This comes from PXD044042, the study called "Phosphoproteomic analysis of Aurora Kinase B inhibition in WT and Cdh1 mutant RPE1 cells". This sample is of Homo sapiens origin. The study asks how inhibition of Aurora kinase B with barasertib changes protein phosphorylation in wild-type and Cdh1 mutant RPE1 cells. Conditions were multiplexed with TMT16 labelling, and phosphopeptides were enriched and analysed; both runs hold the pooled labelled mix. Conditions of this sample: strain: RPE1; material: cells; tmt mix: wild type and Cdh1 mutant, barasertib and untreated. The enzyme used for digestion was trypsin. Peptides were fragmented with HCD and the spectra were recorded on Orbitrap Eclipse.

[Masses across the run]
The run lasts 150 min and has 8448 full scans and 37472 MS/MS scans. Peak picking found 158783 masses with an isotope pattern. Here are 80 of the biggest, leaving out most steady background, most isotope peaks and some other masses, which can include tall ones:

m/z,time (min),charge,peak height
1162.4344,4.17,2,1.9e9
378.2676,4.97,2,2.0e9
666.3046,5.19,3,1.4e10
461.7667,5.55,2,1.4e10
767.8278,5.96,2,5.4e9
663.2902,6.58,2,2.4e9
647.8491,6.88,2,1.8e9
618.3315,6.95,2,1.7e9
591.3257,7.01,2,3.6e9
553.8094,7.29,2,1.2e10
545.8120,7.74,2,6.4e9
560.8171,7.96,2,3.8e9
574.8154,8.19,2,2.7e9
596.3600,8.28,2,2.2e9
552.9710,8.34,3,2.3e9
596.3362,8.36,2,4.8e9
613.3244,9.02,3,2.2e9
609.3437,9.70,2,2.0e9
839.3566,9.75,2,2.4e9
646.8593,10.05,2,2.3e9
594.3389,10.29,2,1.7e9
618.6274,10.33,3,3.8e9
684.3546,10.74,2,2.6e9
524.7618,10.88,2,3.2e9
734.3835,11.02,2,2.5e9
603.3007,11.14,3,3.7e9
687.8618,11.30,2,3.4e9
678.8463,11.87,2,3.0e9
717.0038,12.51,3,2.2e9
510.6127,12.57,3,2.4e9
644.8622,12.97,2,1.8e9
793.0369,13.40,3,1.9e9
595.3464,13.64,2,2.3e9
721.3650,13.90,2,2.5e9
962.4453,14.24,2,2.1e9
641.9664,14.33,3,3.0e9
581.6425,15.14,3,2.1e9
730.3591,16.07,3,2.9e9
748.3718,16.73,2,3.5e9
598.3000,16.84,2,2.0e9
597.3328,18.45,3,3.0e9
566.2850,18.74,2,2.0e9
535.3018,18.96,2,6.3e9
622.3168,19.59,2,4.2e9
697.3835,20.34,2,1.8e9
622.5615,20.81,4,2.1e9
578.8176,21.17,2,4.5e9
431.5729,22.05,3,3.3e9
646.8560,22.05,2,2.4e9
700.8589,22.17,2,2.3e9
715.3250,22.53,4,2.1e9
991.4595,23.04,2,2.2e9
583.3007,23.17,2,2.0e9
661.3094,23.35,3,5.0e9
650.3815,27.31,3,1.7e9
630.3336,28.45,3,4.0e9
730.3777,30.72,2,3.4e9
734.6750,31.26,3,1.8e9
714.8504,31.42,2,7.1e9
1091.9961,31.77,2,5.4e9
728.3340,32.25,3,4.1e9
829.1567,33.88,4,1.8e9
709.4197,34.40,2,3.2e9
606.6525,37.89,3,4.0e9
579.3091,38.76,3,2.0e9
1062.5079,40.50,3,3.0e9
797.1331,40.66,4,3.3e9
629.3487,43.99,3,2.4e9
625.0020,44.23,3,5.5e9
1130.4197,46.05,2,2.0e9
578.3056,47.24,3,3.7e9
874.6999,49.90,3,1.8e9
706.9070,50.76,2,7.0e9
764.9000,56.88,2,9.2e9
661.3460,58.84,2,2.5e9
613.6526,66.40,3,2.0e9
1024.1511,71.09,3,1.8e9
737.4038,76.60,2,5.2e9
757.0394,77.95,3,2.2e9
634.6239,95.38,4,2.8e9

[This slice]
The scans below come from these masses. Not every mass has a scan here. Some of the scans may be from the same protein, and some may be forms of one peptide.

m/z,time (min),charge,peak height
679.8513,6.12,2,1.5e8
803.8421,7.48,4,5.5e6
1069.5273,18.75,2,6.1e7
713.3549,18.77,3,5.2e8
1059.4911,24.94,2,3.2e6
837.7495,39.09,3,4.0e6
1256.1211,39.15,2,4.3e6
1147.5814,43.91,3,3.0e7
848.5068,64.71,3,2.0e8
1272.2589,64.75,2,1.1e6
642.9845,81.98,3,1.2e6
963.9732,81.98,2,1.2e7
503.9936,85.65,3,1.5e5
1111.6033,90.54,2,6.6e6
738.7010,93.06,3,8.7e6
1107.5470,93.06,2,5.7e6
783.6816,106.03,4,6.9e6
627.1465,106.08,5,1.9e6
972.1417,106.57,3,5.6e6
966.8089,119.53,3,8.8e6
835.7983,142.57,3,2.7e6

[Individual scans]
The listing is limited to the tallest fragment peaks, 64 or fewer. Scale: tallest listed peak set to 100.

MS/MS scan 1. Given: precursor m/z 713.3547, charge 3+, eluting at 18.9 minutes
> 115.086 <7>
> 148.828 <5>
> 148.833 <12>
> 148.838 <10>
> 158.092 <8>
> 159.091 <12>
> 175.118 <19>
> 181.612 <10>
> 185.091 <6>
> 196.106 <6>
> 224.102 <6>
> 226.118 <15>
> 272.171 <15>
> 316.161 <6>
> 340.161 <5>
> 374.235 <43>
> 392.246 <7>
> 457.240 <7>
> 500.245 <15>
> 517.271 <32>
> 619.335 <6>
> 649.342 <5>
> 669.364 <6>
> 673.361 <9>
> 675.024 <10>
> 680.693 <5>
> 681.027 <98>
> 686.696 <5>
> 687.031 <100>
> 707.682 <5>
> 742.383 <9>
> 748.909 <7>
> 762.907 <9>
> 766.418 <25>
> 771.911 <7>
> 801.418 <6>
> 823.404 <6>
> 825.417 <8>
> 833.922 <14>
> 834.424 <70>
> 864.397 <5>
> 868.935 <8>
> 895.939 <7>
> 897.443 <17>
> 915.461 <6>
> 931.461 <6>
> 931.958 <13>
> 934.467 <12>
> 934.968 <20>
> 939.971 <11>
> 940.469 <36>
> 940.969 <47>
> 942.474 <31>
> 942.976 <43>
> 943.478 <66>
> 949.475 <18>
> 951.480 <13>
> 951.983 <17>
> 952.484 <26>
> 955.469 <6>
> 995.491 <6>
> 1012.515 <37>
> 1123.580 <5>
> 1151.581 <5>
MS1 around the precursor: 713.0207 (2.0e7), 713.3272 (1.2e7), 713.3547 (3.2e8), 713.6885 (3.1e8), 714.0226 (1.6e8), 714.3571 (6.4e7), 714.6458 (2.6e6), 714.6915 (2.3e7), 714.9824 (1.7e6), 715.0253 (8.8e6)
Peptide: (tmtpro)-S(ph)PSWQRPNQGVPSTGR
Certainty: 85%
Fragment matches: 158.092 [y1-NH3+], 159.091 [imm. W], 175.118 [y1+], 316.161 [y3-NH3+], 500.245 [y5-NH3+], 517.271 [y5+], 673.361 [y7+], 680.693 [precursor-H3PO4+++], 707.682 [precursor-NH3+++], 801.418 [y8+], 833.922 [y15++], 897.443 [y9-H2O+], 915.461 [y9+], 995.491 [y10-NH3+], 1012.515 [y10+], 1151.581 [y11-NH3+]

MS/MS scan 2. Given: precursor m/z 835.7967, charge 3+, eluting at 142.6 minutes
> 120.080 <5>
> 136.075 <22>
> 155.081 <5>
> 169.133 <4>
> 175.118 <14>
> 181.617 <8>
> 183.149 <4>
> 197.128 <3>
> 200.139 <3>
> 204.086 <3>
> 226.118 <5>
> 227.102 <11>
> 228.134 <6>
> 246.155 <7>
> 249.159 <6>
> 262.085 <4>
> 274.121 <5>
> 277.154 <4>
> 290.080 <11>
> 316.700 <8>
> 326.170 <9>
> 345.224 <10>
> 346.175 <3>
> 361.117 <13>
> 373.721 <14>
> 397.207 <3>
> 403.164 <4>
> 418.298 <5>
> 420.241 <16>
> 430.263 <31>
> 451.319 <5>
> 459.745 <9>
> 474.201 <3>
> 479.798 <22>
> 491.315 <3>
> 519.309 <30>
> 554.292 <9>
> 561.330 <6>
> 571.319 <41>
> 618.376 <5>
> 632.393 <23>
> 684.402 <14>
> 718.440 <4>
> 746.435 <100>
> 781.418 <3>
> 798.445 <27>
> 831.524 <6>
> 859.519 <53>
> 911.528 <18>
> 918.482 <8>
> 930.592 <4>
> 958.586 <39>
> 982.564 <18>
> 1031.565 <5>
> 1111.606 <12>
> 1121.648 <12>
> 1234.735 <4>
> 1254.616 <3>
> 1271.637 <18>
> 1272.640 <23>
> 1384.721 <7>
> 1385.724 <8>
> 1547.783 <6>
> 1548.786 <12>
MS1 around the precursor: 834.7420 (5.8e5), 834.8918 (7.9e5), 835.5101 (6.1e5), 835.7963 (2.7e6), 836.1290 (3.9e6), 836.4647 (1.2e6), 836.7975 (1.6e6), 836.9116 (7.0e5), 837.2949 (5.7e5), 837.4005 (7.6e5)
Peptide: (tmtpro)-DVLNLVYLC(cam)EALNLPEVAR
Certainty: 99%
Fragment matches: 136.075 [imm. Y], 175.118 [y1+], 200.139 [internal LN-CO], 227.102 [internal PE], 228.134 [internal LN], 246.155 [y2+], 262.085 [internal C(cam)E-CO], 274.121 [internal LC(cam)], 277.154 [y5-H2O++], 290.080 [internal C(cam)E], 326.170 [internal PEV], 345.224 [y3+], 361.117 [internal C(cam)EA], 397.207 [internal PEVA], 403.164 [internal LC(cam)E], 420.241 [b1+], 474.201 [internal LC(cam)EA], 491.315 [a2+], 519.309 [b2+], 554.292 [y5-NH3+], 571.319 [y5+], 632.393 [b3+], 684.402 [y6+], 718.440 [a4+], 746.435 [b4+], 781.418 [y7-NH3+], 798.445 [y7+], 831.524 [a5+], 859.519 [b5+], 911.528 [y8+], 930.592 [a6+], 958.586 [b6+], 982.564 [y9+], 1111.606 [y10+], 1121.648 [b7+], 1234.735 [b8+], 1254.616 [y11-NH3+], 1271.637 [y11+], 1272.640 [y11+ isotope], 1384.721 [y12+], 1385.724 [y12+ isotope], 1547.783 [y13+]

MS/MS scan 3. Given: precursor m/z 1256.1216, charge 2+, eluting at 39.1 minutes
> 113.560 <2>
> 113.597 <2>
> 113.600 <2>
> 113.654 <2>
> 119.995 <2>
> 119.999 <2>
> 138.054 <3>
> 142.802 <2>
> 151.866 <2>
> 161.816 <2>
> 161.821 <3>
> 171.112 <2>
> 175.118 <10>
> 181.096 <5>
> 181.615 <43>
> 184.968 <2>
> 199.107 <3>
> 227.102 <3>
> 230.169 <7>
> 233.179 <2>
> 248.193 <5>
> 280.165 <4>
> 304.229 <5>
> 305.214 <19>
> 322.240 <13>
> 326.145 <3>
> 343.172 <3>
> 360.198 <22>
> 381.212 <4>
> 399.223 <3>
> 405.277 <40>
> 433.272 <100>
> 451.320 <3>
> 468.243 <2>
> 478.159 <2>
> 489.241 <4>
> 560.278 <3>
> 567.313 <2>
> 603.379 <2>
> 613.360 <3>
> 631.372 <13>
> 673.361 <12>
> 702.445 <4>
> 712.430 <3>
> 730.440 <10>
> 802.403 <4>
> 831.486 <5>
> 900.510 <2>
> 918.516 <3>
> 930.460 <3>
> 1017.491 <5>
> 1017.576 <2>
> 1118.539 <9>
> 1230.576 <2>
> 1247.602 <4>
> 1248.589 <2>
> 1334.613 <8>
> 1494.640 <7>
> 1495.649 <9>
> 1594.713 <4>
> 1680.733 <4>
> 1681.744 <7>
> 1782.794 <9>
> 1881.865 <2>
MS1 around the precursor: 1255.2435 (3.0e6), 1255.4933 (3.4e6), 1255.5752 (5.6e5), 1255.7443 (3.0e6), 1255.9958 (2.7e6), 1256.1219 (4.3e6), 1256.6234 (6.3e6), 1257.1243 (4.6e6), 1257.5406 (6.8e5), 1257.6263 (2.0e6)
Peptide: (tmtpro)-QPTVTSVC(cam)SETSQELAEGQR
Certainty: 99%
Fragment matches: 171.112 [internal PT-CO], 175.118 [y1+], 181.096 [internal PT-H2O], 199.107 [internal PT], 305.214 [cleaved tag], 343.172 [y3-NH3+], 360.198 [y3+], 399.223 [internal PTVT], 405.277 [a1+], 433.272 [b1+], 478.159 [internal C(cam)SET], 489.241 [y4+], 560.278 [y5+], 603.379 [a3+], 613.360 [b3-H2O+], 631.372 [b3+], 673.361 [y6+], 702.445 [a4+], 712.430 [b4-H2O+], 730.440 [b4+], 802.403 [y7+], 831.486 [b5+], 900.510 [b6-H2O+], 918.516 [b6+], 930.460 [y8+], 1017.491 [y9+], 1118.539 [y10+], 1334.613 [y12+], 1494.640 [y13+], 1495.649 [y13+ isotope], 1680.733 [y15+], 1681.744 [y15+ isotope]

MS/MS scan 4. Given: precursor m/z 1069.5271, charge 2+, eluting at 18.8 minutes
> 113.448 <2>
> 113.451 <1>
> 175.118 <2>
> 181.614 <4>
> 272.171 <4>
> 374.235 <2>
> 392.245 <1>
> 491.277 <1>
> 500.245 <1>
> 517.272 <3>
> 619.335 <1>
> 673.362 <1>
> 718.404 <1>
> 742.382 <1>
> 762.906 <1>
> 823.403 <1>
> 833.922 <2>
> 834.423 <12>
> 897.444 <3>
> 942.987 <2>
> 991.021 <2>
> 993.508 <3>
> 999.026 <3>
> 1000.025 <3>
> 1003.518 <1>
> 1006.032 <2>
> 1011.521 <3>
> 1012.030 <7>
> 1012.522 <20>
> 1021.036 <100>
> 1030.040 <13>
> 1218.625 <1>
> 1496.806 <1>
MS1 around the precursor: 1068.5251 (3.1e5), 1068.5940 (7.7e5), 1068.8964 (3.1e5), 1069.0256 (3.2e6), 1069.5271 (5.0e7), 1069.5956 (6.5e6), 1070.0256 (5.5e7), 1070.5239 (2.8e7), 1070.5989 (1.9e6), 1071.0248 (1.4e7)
Same neutral mass as scan 1, in a different charge state and at about the same time. Recurring here: that scan's y1+, y5+, y7+, y10+ and y15++.
Peptide: (tmtpro)-S(ph)PSWQRPNQGVPSTGR
Certainty: 70%
Not ruled out: (tmtpro)-SPS(ph)WQRPNQGVPSTGR (15%)
The fragments leave the site open.
Fragment matches (first sequence): 175.118 [y1+], 500.245 [y5-NH3+], 517.272 [y5+], 673.362 [y7+], 833.922 [y15++], 897.444 [y9-H2O+], 1012.522 [y10+]

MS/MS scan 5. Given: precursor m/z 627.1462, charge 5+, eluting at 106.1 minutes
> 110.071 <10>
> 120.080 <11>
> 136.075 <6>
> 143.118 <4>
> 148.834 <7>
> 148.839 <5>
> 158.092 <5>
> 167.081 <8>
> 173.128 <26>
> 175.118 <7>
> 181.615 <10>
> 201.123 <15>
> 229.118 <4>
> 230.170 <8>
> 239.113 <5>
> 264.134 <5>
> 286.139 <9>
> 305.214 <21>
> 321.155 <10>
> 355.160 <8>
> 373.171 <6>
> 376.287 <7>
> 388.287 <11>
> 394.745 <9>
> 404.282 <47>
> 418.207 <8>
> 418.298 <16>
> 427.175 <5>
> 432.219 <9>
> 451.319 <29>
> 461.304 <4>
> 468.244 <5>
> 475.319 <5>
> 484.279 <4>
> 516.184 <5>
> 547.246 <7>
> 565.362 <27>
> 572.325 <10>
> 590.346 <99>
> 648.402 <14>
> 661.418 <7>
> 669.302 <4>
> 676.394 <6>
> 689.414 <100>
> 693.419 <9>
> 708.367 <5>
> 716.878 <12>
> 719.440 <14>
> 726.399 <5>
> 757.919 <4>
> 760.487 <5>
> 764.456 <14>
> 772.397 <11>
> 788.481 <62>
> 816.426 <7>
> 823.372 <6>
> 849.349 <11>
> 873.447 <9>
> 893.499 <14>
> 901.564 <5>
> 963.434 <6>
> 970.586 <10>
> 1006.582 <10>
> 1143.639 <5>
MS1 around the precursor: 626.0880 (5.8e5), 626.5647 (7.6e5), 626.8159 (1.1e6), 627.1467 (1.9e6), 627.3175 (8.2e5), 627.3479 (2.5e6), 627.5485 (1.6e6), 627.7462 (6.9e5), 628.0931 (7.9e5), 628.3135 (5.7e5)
Peptide: (tmtpro)-IGDVVLSIDGINAQGMTHLEAQNK(tmtpro)
Certainty: 99%
Fragment matches: 110.071 [imm. H], 173.128 [internal LS-CO], 201.123 [internal LS], 229.118 [internal ID], 239.113 [internal TH], 286.139 [internal IDG], 305.214 [cleaved tag], 373.171 [internal SIDG], 418.298 [b1+], 427.175 [internal GMTH], 451.319 [y1+], 475.319 [b2+], 565.362 [y2+], 572.325 [y7++], 590.346 [b3+], 661.418 [a4+], 676.394 [y3-NH3+], 689.414 [b4+], 693.419 [y3+], 708.367 [y10-NH3++], 716.878 [y10++], 760.487 [a5+], 764.456 [y4+], 772.397 [y11-NH3++], 788.481 [b5+], 816.426 [y12++], 873.447 [y13++], 893.499 [y5+], 901.564 [b6+], 970.586 [b7-H2O+], 1006.582 [y6+], 1143.639 [y7+]

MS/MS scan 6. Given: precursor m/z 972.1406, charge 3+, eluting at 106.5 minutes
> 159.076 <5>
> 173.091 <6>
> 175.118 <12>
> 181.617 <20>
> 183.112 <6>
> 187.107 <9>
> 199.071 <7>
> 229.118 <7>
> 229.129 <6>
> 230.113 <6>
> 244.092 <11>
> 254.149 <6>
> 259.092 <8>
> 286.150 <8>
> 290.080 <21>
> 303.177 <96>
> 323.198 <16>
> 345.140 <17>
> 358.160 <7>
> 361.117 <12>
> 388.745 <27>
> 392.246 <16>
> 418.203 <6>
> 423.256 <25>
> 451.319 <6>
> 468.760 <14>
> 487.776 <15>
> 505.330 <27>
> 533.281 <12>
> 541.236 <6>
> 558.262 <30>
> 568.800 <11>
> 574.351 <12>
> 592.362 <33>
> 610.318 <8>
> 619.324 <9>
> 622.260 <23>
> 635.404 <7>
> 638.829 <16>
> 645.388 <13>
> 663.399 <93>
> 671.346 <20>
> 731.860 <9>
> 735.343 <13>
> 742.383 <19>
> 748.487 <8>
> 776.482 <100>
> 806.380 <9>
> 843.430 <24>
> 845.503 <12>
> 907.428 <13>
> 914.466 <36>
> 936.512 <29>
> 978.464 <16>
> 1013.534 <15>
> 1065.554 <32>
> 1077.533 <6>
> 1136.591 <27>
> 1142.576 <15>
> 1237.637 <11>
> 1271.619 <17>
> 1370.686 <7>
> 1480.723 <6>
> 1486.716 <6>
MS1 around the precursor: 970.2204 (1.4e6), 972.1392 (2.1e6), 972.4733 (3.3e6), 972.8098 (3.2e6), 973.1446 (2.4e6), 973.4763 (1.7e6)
Peptide: (tmtpro)-SISALC(cam)EATGADVEEVATAIGM(ox)DQR
Certainty: 99%
Fragment matches: 159.076 [internal SA], 173.091 [internal AT], 175.118 [y1+], 229.118 [internal VE], 230.113 [internal ATG], 244.092 [internal DQ], 259.092 [internal EE], 286.150 [y2-NH3+], 290.080 [internal C(cam)E], 303.177 [y2+], 345.140 [internal TGAD], 358.160 [internal VEE], 361.117 [internal C(cam)EA], 392.246 [b1+], 418.203 [y3+], 505.330 [b2+], 558.262 [y5-CH4SO+], 574.351 [b3-H2O+], 592.362 [b3+], 622.260 [y5+], 635.404 [a4+], 645.388 [b4-H2O+], 663.399 [b4+], 671.346 [y6-CH4SO+], 735.343 [y6+], 742.383 [y7-CH4SO+], 748.487 [a5+], 776.482 [b5+], 806.380 [y7+], 843.430 [y8-CH4SO+], 907.428 [y8+], 914.466 [y9-CH4SO+], 936.512 [b6+], 978.464 [y9+], 1013.534 [y10-CH4SO+], 1065.554 [b7+], 1077.533 [y10+], 1136.591 [b8+], 1142.576 [y11-CH4SO+], 1237.637 [b9+], 1271.619 [y12-CH4SO+], 1370.686 [y13-CH4SO+], 1480.723 [b12+]

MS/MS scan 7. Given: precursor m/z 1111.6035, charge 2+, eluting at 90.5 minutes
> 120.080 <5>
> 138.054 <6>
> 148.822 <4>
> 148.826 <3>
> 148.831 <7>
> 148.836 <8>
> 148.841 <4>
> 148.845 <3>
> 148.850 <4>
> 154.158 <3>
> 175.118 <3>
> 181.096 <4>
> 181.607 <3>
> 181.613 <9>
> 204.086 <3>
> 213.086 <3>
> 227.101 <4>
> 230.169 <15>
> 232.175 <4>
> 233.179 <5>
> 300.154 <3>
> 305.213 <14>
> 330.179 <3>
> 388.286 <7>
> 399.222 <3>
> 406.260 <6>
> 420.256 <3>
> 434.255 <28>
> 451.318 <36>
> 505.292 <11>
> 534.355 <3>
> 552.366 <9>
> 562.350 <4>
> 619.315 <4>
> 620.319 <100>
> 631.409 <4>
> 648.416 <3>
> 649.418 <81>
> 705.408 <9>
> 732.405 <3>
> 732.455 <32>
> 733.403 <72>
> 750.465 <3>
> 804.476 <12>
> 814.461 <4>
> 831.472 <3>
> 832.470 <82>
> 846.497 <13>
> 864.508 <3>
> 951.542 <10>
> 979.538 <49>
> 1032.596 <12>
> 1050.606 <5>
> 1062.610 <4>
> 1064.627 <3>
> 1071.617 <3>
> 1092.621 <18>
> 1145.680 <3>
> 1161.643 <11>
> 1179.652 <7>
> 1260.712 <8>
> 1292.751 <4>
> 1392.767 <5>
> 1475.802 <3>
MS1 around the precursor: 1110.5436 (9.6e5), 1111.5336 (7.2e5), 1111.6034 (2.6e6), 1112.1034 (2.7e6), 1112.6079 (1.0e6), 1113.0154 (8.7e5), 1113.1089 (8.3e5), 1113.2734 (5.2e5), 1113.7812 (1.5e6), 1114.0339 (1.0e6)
Peptide: (tmtpro)-EADLVFISVNT(ph)PTK(tmtpro)
Certainty: 98%
Fragment matches: 120.080 [imm. F], 300.154 [internal ADL], 305.213 [cleaved tag], 399.222 [internal ADLV], 406.260 [a1+], 434.255 [b1+], 451.318 [y1+], 505.292 [b2+], 534.355 [y2-H2O+], 552.366 [y2+], 620.319 [b3+], 631.409 [y3-H2O+], 649.418 [y3+], 705.408 [a4+], 732.455 [y4-H3PO4+], 733.403 [b4+], 804.476 [a5+], 814.461 [b5-H2O+], 832.470 [b5+], 846.497 [y5-H3PO4+], 951.542 [a6+], 979.538 [b6+], 1032.596 [y7-H3PO4+], 1062.610 [precursor-H3PO4++], 1064.627 [a7+], 1092.621 [b7+], 1145.680 [y8-H3PO4+], 1161.643 [b8-H2O+], 1179.652 [b8+], 1260.712 [b9-H2O+], 1292.751 [y9-H3PO4+], 1392.767 [b10+], 1475.802 [b11-H3PO4+]

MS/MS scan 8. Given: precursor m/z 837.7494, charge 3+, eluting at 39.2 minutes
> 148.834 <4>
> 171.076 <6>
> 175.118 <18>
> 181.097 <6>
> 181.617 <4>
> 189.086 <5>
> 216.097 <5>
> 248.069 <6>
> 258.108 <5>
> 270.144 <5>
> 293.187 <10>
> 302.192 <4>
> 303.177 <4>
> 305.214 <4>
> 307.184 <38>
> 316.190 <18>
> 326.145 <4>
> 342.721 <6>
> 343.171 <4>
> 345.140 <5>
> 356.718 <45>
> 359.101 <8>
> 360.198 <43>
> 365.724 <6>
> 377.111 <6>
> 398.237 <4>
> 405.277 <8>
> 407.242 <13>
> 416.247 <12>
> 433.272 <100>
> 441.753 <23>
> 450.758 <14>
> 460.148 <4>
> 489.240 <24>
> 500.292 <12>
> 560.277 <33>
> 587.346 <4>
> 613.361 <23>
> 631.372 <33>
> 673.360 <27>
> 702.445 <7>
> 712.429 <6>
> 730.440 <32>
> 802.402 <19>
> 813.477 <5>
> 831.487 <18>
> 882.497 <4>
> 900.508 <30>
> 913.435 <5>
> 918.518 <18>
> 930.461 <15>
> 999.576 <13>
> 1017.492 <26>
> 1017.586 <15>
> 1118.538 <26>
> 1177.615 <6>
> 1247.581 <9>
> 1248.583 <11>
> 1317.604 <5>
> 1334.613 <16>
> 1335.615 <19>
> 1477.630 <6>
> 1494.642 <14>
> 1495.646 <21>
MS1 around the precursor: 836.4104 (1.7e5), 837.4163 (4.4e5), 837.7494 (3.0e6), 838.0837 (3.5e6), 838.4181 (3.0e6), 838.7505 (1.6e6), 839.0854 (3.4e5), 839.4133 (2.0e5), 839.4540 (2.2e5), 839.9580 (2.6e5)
The same neutral mass as scan 3, in a different charge state and at about the same time. The peaks in common include that scan's y5+, y6+, y7+, y8+, y9+, y10+, y12+ and y13+.
Peptide: (tmtpro)-QPTVTSVC(cam)SETSQELAEGQR
Certainty: 99%
Fragment matches: 171.076 [internal TS-H2O], 175.118 [y1+], 189.086 [internal TS], 216.097 [internal SQ], 248.069 [internal C(cam)S], 258.108 [internal QE], 303.177 [y2+], 305.214 [cleaved tag], 343.171 [y3-NH3+], 345.140 [internal SQE], 359.101 [internal C(cam)SE-H2O], 360.198 [y3+], 377.111 [internal C(cam)SE], 405.277 [a1+], 433.272 [b1+], 489.240 [y4+], 560.277 [y5+], 613.361 [b3-H2O+], 631.372 [b3+], 673.360 [y6+], 702.445 [a4+], 712.429 [b4-H2O+], 730.440 [b4+], 802.402 [y7+], 813.477 [b5-H2O+], 831.487 [b5+], 900.508 [b6-H2O+], 913.435 [y8-NH3+], 918.518 [b6+], 930.461 [y8+], 999.576 [b7-H2O+], 1017.492 [y9+], 1017.586 [b7+], 1118.538 [y10+], 1177.615 [b8+], 1247.581 [y11+], 1248.583 [y11+ isotope], 1334.613 [y12+], 1335.615 [y12+ isotope], 1477.630 [y13-NH3+], 1494.642 [y13+], 1495.646 [y13+ isotope]

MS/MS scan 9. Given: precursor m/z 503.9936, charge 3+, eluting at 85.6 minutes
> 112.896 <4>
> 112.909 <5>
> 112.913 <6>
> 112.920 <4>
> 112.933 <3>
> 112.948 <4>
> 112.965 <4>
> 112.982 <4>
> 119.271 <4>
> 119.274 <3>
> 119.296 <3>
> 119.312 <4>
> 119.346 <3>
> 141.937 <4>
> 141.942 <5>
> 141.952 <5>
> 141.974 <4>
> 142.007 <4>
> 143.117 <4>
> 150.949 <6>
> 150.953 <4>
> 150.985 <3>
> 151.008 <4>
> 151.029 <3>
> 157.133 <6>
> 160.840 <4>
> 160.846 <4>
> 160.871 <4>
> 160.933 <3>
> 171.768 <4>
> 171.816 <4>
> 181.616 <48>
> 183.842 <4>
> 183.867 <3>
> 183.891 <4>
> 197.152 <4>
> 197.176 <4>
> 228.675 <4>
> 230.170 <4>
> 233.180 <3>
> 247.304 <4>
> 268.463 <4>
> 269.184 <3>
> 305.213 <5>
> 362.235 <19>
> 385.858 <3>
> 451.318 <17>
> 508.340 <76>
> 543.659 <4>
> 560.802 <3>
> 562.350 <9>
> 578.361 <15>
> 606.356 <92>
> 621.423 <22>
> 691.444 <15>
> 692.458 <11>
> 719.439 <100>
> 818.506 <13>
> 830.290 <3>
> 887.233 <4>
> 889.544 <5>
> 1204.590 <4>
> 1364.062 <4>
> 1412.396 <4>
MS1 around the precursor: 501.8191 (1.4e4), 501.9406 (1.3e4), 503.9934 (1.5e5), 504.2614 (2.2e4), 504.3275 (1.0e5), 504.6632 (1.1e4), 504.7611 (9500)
Peptide: (tmtpro)-GPFLVALGK(tmtpro)
Certainty: 99%
Fragment matches: 305.213 [cleaved tag], 362.235 [b1+], 451.318 [y1+], 508.340 [y2+], 578.361 [a3+], 606.356 [b3+], 621.423 [y3+], 691.444 [a4+], 692.458 [y4+], 719.439 [b4+], 818.506 [b5+], 889.544 [b6+]

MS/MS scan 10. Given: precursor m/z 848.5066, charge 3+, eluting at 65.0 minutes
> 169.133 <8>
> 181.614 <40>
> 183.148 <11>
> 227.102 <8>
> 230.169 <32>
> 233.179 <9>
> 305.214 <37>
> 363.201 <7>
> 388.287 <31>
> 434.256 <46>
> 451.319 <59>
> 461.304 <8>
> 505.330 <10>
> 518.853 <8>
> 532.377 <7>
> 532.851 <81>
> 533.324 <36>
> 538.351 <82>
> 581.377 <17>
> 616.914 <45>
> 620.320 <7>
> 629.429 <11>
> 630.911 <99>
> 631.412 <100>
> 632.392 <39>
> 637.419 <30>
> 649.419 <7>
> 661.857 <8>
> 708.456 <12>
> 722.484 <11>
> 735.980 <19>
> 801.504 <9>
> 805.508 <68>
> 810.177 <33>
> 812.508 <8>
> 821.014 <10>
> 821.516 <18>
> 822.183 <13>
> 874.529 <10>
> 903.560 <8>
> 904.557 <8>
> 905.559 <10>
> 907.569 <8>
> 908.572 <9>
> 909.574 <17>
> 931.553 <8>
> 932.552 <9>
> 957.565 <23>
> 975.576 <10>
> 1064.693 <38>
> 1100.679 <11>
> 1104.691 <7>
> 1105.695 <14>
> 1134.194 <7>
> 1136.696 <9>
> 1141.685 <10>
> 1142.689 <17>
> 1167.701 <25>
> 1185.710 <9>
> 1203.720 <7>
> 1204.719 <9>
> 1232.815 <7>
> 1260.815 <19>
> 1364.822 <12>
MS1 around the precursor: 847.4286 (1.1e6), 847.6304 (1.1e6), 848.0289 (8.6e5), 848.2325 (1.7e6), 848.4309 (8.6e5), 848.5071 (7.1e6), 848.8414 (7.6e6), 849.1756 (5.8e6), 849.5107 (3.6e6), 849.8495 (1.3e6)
Peptide: (tmtpro)-EVVK(tmtpro)PVPITS(ph)PAVSK(tmtpro)
Certainty: 90%
Not ruled out: (tmtpro)-EVVK(tmtpro)PVPIT(ph)SPAVSK(tmtpro) (5%)
The fragments leave the site open.
Fragment matches (first sequence): 305.214 [cleaved tag], 434.256 [b1+], 451.319 [y1+], 505.330 [a2+], 532.377 [internal VK(tmtpro)], 532.851 [b4++], 533.324 [b2+], 538.351 [y2+], 581.377 [b5++], 629.429 [internal VK(tmtpro)P], 630.911 [b6++], 631.412 [b6++ isotope], 632.392 [b3+], 637.419 [y3+], 708.456 [y4+], 735.980 [b8++], 805.508 [y5+], 821.014 [b10-H3PO4++], 821.516 [b10-H3PO4++ isotope], 874.529 [y6-H3PO4+], 907.569 [y12-H3PO4++], 975.576 [y7-H3PO4+], 1064.693 [b4+], 1185.710 [y9-H3PO4+], 1232.815 [a6+], 1260.815 [b6+]

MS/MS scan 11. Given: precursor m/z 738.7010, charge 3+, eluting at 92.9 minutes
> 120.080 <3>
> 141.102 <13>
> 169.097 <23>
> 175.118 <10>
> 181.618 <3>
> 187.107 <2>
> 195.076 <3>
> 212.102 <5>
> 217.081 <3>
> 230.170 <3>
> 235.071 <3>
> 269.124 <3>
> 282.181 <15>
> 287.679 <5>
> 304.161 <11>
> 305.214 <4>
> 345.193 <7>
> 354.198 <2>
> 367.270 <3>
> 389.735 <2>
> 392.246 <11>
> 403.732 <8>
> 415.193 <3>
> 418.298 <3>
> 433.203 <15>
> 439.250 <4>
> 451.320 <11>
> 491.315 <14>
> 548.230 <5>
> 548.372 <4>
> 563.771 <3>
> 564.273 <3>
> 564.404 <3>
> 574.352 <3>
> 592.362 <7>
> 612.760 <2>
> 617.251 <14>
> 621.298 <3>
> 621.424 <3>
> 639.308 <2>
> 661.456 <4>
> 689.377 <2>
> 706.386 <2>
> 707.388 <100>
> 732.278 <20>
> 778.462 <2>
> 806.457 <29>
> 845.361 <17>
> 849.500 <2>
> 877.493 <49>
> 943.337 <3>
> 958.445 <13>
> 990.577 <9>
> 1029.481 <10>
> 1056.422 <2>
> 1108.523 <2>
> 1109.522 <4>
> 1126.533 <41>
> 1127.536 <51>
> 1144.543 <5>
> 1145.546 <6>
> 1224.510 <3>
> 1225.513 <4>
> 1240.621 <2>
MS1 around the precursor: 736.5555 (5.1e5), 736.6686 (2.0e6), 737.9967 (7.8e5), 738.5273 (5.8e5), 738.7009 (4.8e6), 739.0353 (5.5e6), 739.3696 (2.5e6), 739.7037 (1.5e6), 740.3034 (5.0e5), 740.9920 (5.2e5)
Peptide: (tmtpro)-SVTDVALPALLDS(ph)DEER
Certainty: 99%
Fragment matches: 141.102 [internal PA-CO], 169.097 [internal PA], 175.118 [y1+], 217.081 [internal TD], 282.181 [internal ALP], 304.161 [y2+], 305.214 [cleaved tag], 392.246 [b1+], 415.193 [y3-H2O+], 433.203 [y3+], 491.315 [b2+], 548.230 [y4+], 563.771 [y10-H3PO4++], 564.273 [y10-H3PO4++ isotope], 574.352 [b3-H2O+], 592.362 [b3+], 612.760 [y10++], 617.251 [y5-H3PO4+], 689.377 [b4-H2O+], 707.388 [b4+], 732.278 [y6-H3PO4+], 778.462 [a5+], 806.457 [b5+], 845.361 [y7-H3PO4+], 849.500 [a6+], 877.493 [b6+], 943.337 [y7+], 958.445 [y8-H3PO4+], 990.577 [b7+], 1029.481 [y9-H3PO4+], 1056.422 [y8+], 1126.533 [y10-H3PO4+], 1127.536 [y10-H3PO4+ isotope], 1224.510 [y10+], 1225.513 [y10+ isotope]

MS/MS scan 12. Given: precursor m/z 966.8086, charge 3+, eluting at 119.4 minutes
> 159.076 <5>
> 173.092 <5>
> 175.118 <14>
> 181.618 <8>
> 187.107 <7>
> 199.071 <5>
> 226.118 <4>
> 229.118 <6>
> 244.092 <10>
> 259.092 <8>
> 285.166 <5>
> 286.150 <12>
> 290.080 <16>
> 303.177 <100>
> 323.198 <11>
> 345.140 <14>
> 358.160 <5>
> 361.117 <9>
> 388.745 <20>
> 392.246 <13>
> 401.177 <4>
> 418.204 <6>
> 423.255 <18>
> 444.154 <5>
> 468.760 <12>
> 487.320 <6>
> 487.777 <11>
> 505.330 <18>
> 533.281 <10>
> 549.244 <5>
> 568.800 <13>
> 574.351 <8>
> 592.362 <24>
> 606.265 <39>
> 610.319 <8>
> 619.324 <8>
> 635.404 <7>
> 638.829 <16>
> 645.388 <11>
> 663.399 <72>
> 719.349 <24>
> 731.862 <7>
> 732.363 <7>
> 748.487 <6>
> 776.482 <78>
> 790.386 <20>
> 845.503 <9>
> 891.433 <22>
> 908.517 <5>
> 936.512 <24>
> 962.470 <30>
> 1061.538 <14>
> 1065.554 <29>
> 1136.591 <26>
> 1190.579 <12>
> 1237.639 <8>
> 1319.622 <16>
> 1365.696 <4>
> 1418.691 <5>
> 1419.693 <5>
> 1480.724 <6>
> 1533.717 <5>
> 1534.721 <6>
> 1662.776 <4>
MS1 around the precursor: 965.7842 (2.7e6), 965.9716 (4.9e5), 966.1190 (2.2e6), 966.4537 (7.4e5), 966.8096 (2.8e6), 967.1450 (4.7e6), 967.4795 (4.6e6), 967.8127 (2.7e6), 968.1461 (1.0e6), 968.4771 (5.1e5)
Against scan 6, this peptide measures about 16.00 Da lighter. The peaks in common include scan 6's b6+, b7+, b8+, b9+, b12+, y1+, y2+ and y3+. Shifted by that mass: that scan's y5+ to 606.265, y6+ to 719.349, y7+ to 790.386, y8+ to 891.433, y9+ to 962.470.
Peptide: (tmtpro)-SISALC(cam)EATGADVEEVATAIGMDQR
Certainty: 99%
Fragment matches: 159.076 [internal SA], 173.092 [internal AT], 175.118 [y1+], 229.118 [internal VE], 244.092 [internal DQ], 259.092 [internal EE], 285.166 [y2-H2O+], 286.150 [y2-NH3+], 290.080 [internal C(cam)E], 303.177 [y2+], 345.140 [internal TGAD], 358.160 [internal VEE], 361.117 [internal C(cam)EA], 392.246 [b1+], 401.177 [y3-NH3+], 418.204 [y3+], 487.320 [b2-H2O+], 505.330 [b2+], 549.244 [y4+], 574.351 [b3-H2O+], 592.362 [b3+], 606.265 [y5+], 635.404 [a4+], 645.388 [b4-H2O+], 663.399 [b4+], 719.349 [y6+], 748.487 [a5+], 776.482 [b5+], 790.386 [y7+], 891.433 [y8+], 908.517 [a6+], 936.512 [b6+], 962.470 [y9+], 1061.538 [y10+], 1065.554 [b7+], 1136.591 [b8+], 1190.579 [y11+], 1237.639 [b9+], 1319.622 [y12+], 1365.696 [b11+], 1418.691 [y13+], 1419.693 [y13+ isotope], 1480.724 [b12+], 1533.717 [y14+], 1534.721 [y14+ isotope]

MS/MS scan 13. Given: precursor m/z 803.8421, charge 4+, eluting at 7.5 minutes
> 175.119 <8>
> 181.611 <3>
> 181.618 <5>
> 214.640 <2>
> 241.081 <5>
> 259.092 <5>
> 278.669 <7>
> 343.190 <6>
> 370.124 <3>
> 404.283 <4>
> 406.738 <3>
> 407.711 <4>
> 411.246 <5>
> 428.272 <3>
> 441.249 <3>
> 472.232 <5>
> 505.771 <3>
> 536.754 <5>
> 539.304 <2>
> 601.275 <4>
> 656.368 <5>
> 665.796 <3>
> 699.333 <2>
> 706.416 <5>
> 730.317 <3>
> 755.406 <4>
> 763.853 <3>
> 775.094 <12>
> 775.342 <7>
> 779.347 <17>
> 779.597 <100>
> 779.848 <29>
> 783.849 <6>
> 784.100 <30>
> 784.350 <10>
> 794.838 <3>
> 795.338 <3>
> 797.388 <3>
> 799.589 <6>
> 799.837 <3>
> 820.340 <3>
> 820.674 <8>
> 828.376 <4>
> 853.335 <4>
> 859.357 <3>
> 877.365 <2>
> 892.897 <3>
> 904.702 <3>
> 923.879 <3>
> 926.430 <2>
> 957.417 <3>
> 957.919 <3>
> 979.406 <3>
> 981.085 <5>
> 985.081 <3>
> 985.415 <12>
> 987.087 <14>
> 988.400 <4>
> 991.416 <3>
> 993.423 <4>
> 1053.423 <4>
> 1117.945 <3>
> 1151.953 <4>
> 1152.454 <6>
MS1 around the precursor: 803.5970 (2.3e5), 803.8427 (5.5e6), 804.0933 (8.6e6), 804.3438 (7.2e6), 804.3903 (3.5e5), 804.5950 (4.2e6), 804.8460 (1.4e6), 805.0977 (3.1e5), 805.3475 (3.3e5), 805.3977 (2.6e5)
Peptide: (tmtpro)-VHDRS(ph)EEEEEEEEEEEEEQPRR
Certainty: 99%
Fragment matches: 175.119 [y1+], 214.640 [y3++], 278.669 [y4++], 343.190 [y5++], 404.283 [b1+], 406.738 [b4++], 407.711 [y6++], 411.246 [y3-NH3+], 428.272 [y3+], 441.249 [b5-H3PO4++], 472.232 [y7++], 505.771 [b6-H3PO4++], 536.754 [y8++], 539.304 [y4-NH3+], 601.275 [y9++], 656.368 [b3+], 665.796 [y10++], 699.333 [b9-H3PO4++], 730.317 [y11++], 763.853 [b10-H3PO4++], 779.347 [precursor-H3PO4++++], 794.838 [y12++], 795.338 [y12++ isotope], 797.388 [y6-NH3+], 799.589 [precursor-NH3++++], 799.837 [precursor-NH3++++ isotope], 828.376 [b11-H3PO4++], 859.357 [y13++], 877.365 [b11++], 892.897 [b12-H3PO4++], 923.879 [y14++], 926.430 [y7-NH3+], 957.417 [b13-H3PO4++], 957.919 [b13-H3PO4++ isotope], 979.406 [y15-H2O++], 988.400 [y15++], 1151.953 [y18-H3PO4++], 1152.454 [y18-H3PO4++ isotope]

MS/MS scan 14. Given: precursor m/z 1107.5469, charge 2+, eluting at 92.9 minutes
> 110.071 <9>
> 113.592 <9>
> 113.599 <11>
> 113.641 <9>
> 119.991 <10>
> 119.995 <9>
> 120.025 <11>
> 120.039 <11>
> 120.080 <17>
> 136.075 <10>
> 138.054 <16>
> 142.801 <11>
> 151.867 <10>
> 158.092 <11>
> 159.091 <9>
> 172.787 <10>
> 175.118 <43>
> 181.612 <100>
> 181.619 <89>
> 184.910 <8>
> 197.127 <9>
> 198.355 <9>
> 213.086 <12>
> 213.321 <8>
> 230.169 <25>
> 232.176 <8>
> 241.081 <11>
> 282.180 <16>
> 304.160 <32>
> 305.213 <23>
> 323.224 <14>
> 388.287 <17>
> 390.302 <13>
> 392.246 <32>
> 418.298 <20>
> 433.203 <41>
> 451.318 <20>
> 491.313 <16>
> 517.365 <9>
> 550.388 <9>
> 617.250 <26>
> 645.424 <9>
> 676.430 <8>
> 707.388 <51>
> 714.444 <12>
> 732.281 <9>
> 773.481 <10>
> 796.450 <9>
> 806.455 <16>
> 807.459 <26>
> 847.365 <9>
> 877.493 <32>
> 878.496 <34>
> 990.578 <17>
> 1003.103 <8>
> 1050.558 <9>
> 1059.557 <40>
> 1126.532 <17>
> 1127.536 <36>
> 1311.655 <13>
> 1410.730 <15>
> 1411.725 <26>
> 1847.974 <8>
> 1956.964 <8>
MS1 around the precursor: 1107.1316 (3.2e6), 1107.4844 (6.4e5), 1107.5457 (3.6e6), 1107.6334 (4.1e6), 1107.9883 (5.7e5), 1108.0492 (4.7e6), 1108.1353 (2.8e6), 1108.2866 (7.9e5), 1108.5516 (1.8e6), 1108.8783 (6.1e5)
The same neutral mass as scan 11, at another charge and at about the same time. The peaks in common include that scan's b2+, b4+, b5+, b6+, b7+, y1+, y2+ and y3+.
Peptide: (tmtpro)-SVTDVALPALLDS(ph)DEER
Certainty: 99%
Fragment matches: 158.092 [y1-NH3+], 175.118 [y1+], 282.180 [internal ALP], 304.160 [y2+], 305.213 [cleaved tag], 392.246 [b1+], 433.203 [y3+], 491.313 [b2+], 617.250 [y5-H3PO4+], 707.388 [b4+], 732.281 [y6-H3PO4+], 806.455 [b5+], 877.493 [b6+], 878.496 [b6+ isotope], 990.578 [b7+], 1126.532 [y10-H3PO4+]

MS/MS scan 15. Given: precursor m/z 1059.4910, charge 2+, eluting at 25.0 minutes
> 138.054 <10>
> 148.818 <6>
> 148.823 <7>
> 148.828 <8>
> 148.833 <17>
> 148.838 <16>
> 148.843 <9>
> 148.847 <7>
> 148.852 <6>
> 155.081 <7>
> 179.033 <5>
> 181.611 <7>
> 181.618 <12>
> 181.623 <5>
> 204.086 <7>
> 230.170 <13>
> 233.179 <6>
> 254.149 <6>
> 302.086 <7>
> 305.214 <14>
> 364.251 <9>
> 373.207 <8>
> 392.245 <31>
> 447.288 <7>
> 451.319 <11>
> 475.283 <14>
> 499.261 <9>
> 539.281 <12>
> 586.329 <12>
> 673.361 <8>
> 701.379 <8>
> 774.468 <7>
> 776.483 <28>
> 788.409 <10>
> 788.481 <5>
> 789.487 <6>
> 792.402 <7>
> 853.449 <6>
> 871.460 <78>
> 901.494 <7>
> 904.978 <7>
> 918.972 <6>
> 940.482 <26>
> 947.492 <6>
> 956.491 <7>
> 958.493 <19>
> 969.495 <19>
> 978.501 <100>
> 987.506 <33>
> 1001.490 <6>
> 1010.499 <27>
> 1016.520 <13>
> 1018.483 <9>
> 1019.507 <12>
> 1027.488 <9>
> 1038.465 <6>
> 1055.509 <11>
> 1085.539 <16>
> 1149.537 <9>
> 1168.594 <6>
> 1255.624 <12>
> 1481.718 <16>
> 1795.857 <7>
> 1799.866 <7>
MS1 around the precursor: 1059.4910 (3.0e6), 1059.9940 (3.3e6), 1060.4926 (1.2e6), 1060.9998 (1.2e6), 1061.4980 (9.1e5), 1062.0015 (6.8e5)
Peptide: (tmtpro)-SM(ox)PESLDS(ph)PTSGRPGVT
Certainty: 95%
Fragment matches: 254.149 [internal PGV], 305.214 [cleaved tag], 364.251 [a1+], 373.207 [y4+], 392.245 [b1+], 475.283 [b2-CH4SO+], 499.261 [internal PTSGR], 539.281 [b2+], 586.329 [y6+], 673.361 [y7+], 701.379 [b4-CH4SO+], 788.409 [b5-CH4SO+], 853.449 [y9-H2O+], 871.460 [y9+], 901.494 [b6-CH4SO+], 940.482 [y10-H3PO4+], 1010.499 [precursor-H3PO4++], 1016.520 [b7-CH4SO+], 1027.488 [precursor-CH4SO++], 1038.465 [y10+], 1055.509 [y11-H3PO4+], 1149.537 [b8-H3PO4+], 1168.594 [y12-H3PO4+], 1255.624 [y13-H3PO4+], 1481.718 [y15-H3PO4+]

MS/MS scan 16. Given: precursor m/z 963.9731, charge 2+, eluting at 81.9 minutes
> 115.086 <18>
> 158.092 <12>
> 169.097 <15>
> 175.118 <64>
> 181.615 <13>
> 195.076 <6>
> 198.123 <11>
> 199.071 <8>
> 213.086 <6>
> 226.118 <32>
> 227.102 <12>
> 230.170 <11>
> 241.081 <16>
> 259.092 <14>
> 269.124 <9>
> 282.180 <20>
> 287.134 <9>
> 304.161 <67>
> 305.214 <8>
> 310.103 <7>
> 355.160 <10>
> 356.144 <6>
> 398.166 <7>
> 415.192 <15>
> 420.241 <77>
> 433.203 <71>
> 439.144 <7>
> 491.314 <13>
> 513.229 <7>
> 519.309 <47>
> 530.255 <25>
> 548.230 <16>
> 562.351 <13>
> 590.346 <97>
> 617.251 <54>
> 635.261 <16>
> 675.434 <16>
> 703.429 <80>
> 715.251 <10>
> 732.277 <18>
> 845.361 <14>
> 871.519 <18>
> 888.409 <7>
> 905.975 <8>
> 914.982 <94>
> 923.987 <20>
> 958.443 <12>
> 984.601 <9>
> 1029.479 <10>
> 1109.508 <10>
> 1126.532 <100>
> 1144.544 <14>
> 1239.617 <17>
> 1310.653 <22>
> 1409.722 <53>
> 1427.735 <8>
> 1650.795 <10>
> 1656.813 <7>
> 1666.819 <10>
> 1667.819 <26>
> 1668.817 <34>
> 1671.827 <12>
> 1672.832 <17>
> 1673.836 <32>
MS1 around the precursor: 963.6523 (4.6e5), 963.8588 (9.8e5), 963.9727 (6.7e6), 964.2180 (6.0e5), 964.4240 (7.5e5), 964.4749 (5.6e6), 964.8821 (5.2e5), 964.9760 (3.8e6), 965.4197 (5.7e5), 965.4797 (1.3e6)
Against scan 14, this peptide measures about 287.15 Da lighter. Recurring here: scan 14's y1+, y2+ and y3+. Moved by the same mass: scan 14's b4+ to 420.241 (b1+ here), b5+ to 519.309 (b2+ here), b6+ to 590.346 (b3+ here), b7+ to 703.429 (b4+ here).
Peptide: (tmtpro)-DVALPALLDS(ph)DEER
Certainty: 99%
Fragment matches: 158.092 [y1-NH3+], 169.097 [internal PA], 175.118 [y1+], 241.081 [internal EE-H2O], 259.092 [internal EE], 282.180 [internal ALP], 287.134 [y2-NH3+], 304.161 [y2+], 305.214 [cleaved tag], 415.192 [y3-H2O+], 420.241 [b1+], 433.203 [y3+], 491.314 [a2+], 519.309 [b2+], 548.230 [y4+], 562.351 [a3+], 590.346 [b3+], 617.251 [y5-H3PO4+], 675.434 [a4+], 703.429 [b4+], 732.277 [y6-H3PO4+], 845.361 [y7-H3PO4+], 871.519 [b6+], 914.982 [precursor-H3PO4++], 958.443 [y8-H3PO4+], 984.601 [b7+], 1029.479 [y9-H3PO4+], 1126.532 [y10-H3PO4+], 1239.617 [y11-H3PO4+], 1310.653 [y12-H3PO4+], 1409.722 [y13-H3PO4+]

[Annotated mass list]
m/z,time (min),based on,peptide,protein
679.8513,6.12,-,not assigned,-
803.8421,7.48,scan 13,(tmtpro)-VHDRS(ph)EEEEEEEEEEEEEQPRR,DCAF8
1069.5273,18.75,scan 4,(tmtpro)-S(ph)PSWQRPNQGVPSTGR (site uncertain),PDLIM5
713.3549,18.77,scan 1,(tmtpro)-S(ph)PSWQRPNQGVPSTGR,PDLIM5
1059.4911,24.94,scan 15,(tmtpro)-SM(ox)PESLDS(ph)PTSGRPGVT,PDLIM5
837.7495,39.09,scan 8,(tmtpro)-QPTVTSVC(cam)SETSQELAEGQR,PDLIM5
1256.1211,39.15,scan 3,(tmtpro)-QPTVTSVC(cam)SETSQELAEGQR,PDLIM5
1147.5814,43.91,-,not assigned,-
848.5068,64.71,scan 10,(tmtpro)-EVVK(tmtpro)PVPITS(ph)PAVSK(tmtpro) (site uncertain),PDLIM5
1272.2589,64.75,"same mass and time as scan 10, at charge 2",(tmtpro)-EVVK(tmtpro)PVPITS(ph)PAVSK(tmtpro) (site uncertain),PDLIM5
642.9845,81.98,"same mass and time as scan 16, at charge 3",(tmtpro)-DVALPALLDS(ph)DEER,TMEM87A
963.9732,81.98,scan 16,(tmtpro)-DVALPALLDS(ph)DEER,TMEM87A
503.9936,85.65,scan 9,(tmtpro)-GPFLVALGK(tmtpro),PDLIM5
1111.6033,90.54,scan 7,(tmtpro)-EADLVFISVNT(ph)PTK(tmtpro),UGDH
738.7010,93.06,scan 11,(tmtpro)-SVTDVALPALLDS(ph)DEER,TMEM87A
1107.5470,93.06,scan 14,(tmtpro)-SVTDVALPALLDS(ph)DEER,TMEM87A
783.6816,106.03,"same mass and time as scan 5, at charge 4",(tmtpro)-IGDVVLSIDGINAQGMTHLEAQNK(tmtpro),PDLIM5
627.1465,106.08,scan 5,(tmtpro)-IGDVVLSIDGINAQGMTHLEAQNK(tmtpro),PDLIM5
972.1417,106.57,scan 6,(tmtpro)-SISALC(cam)EATGADVEEVATAIGM(ox)DQR,UGDH
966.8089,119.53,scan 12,(tmtpro)-SISALC(cam)EATGADVEEVATAIGMDQR,UGDH
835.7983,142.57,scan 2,(tmtpro)-DVLNLVYLC(cam)EALNLPEVAR,UGDH

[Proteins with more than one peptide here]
- Scans 1, 3, 4, 5, 8, 9, 10 and 15: 6 peptides of PDZ and LIM domain protein 5 (PDLIM5, Q96HC4). These scans cover residues 46-69, 102-116, 206-225, 325-341, 360-375 and 429-437 of its 596 residues.
- Scans 2, 6, 7 and 12: 3 peptides of UDP-glucose 6-dehydrogenase (UGDH, O60701). These scans cover residues 81-94, 236-260 and 280-298 of its 494 residues.
- Scans 11, 14 and 16: 2 peptides of Transmembrane protein 87A (TMEM87A, Q8NBN3). These scans cover residues 528-544 of its 555 residues.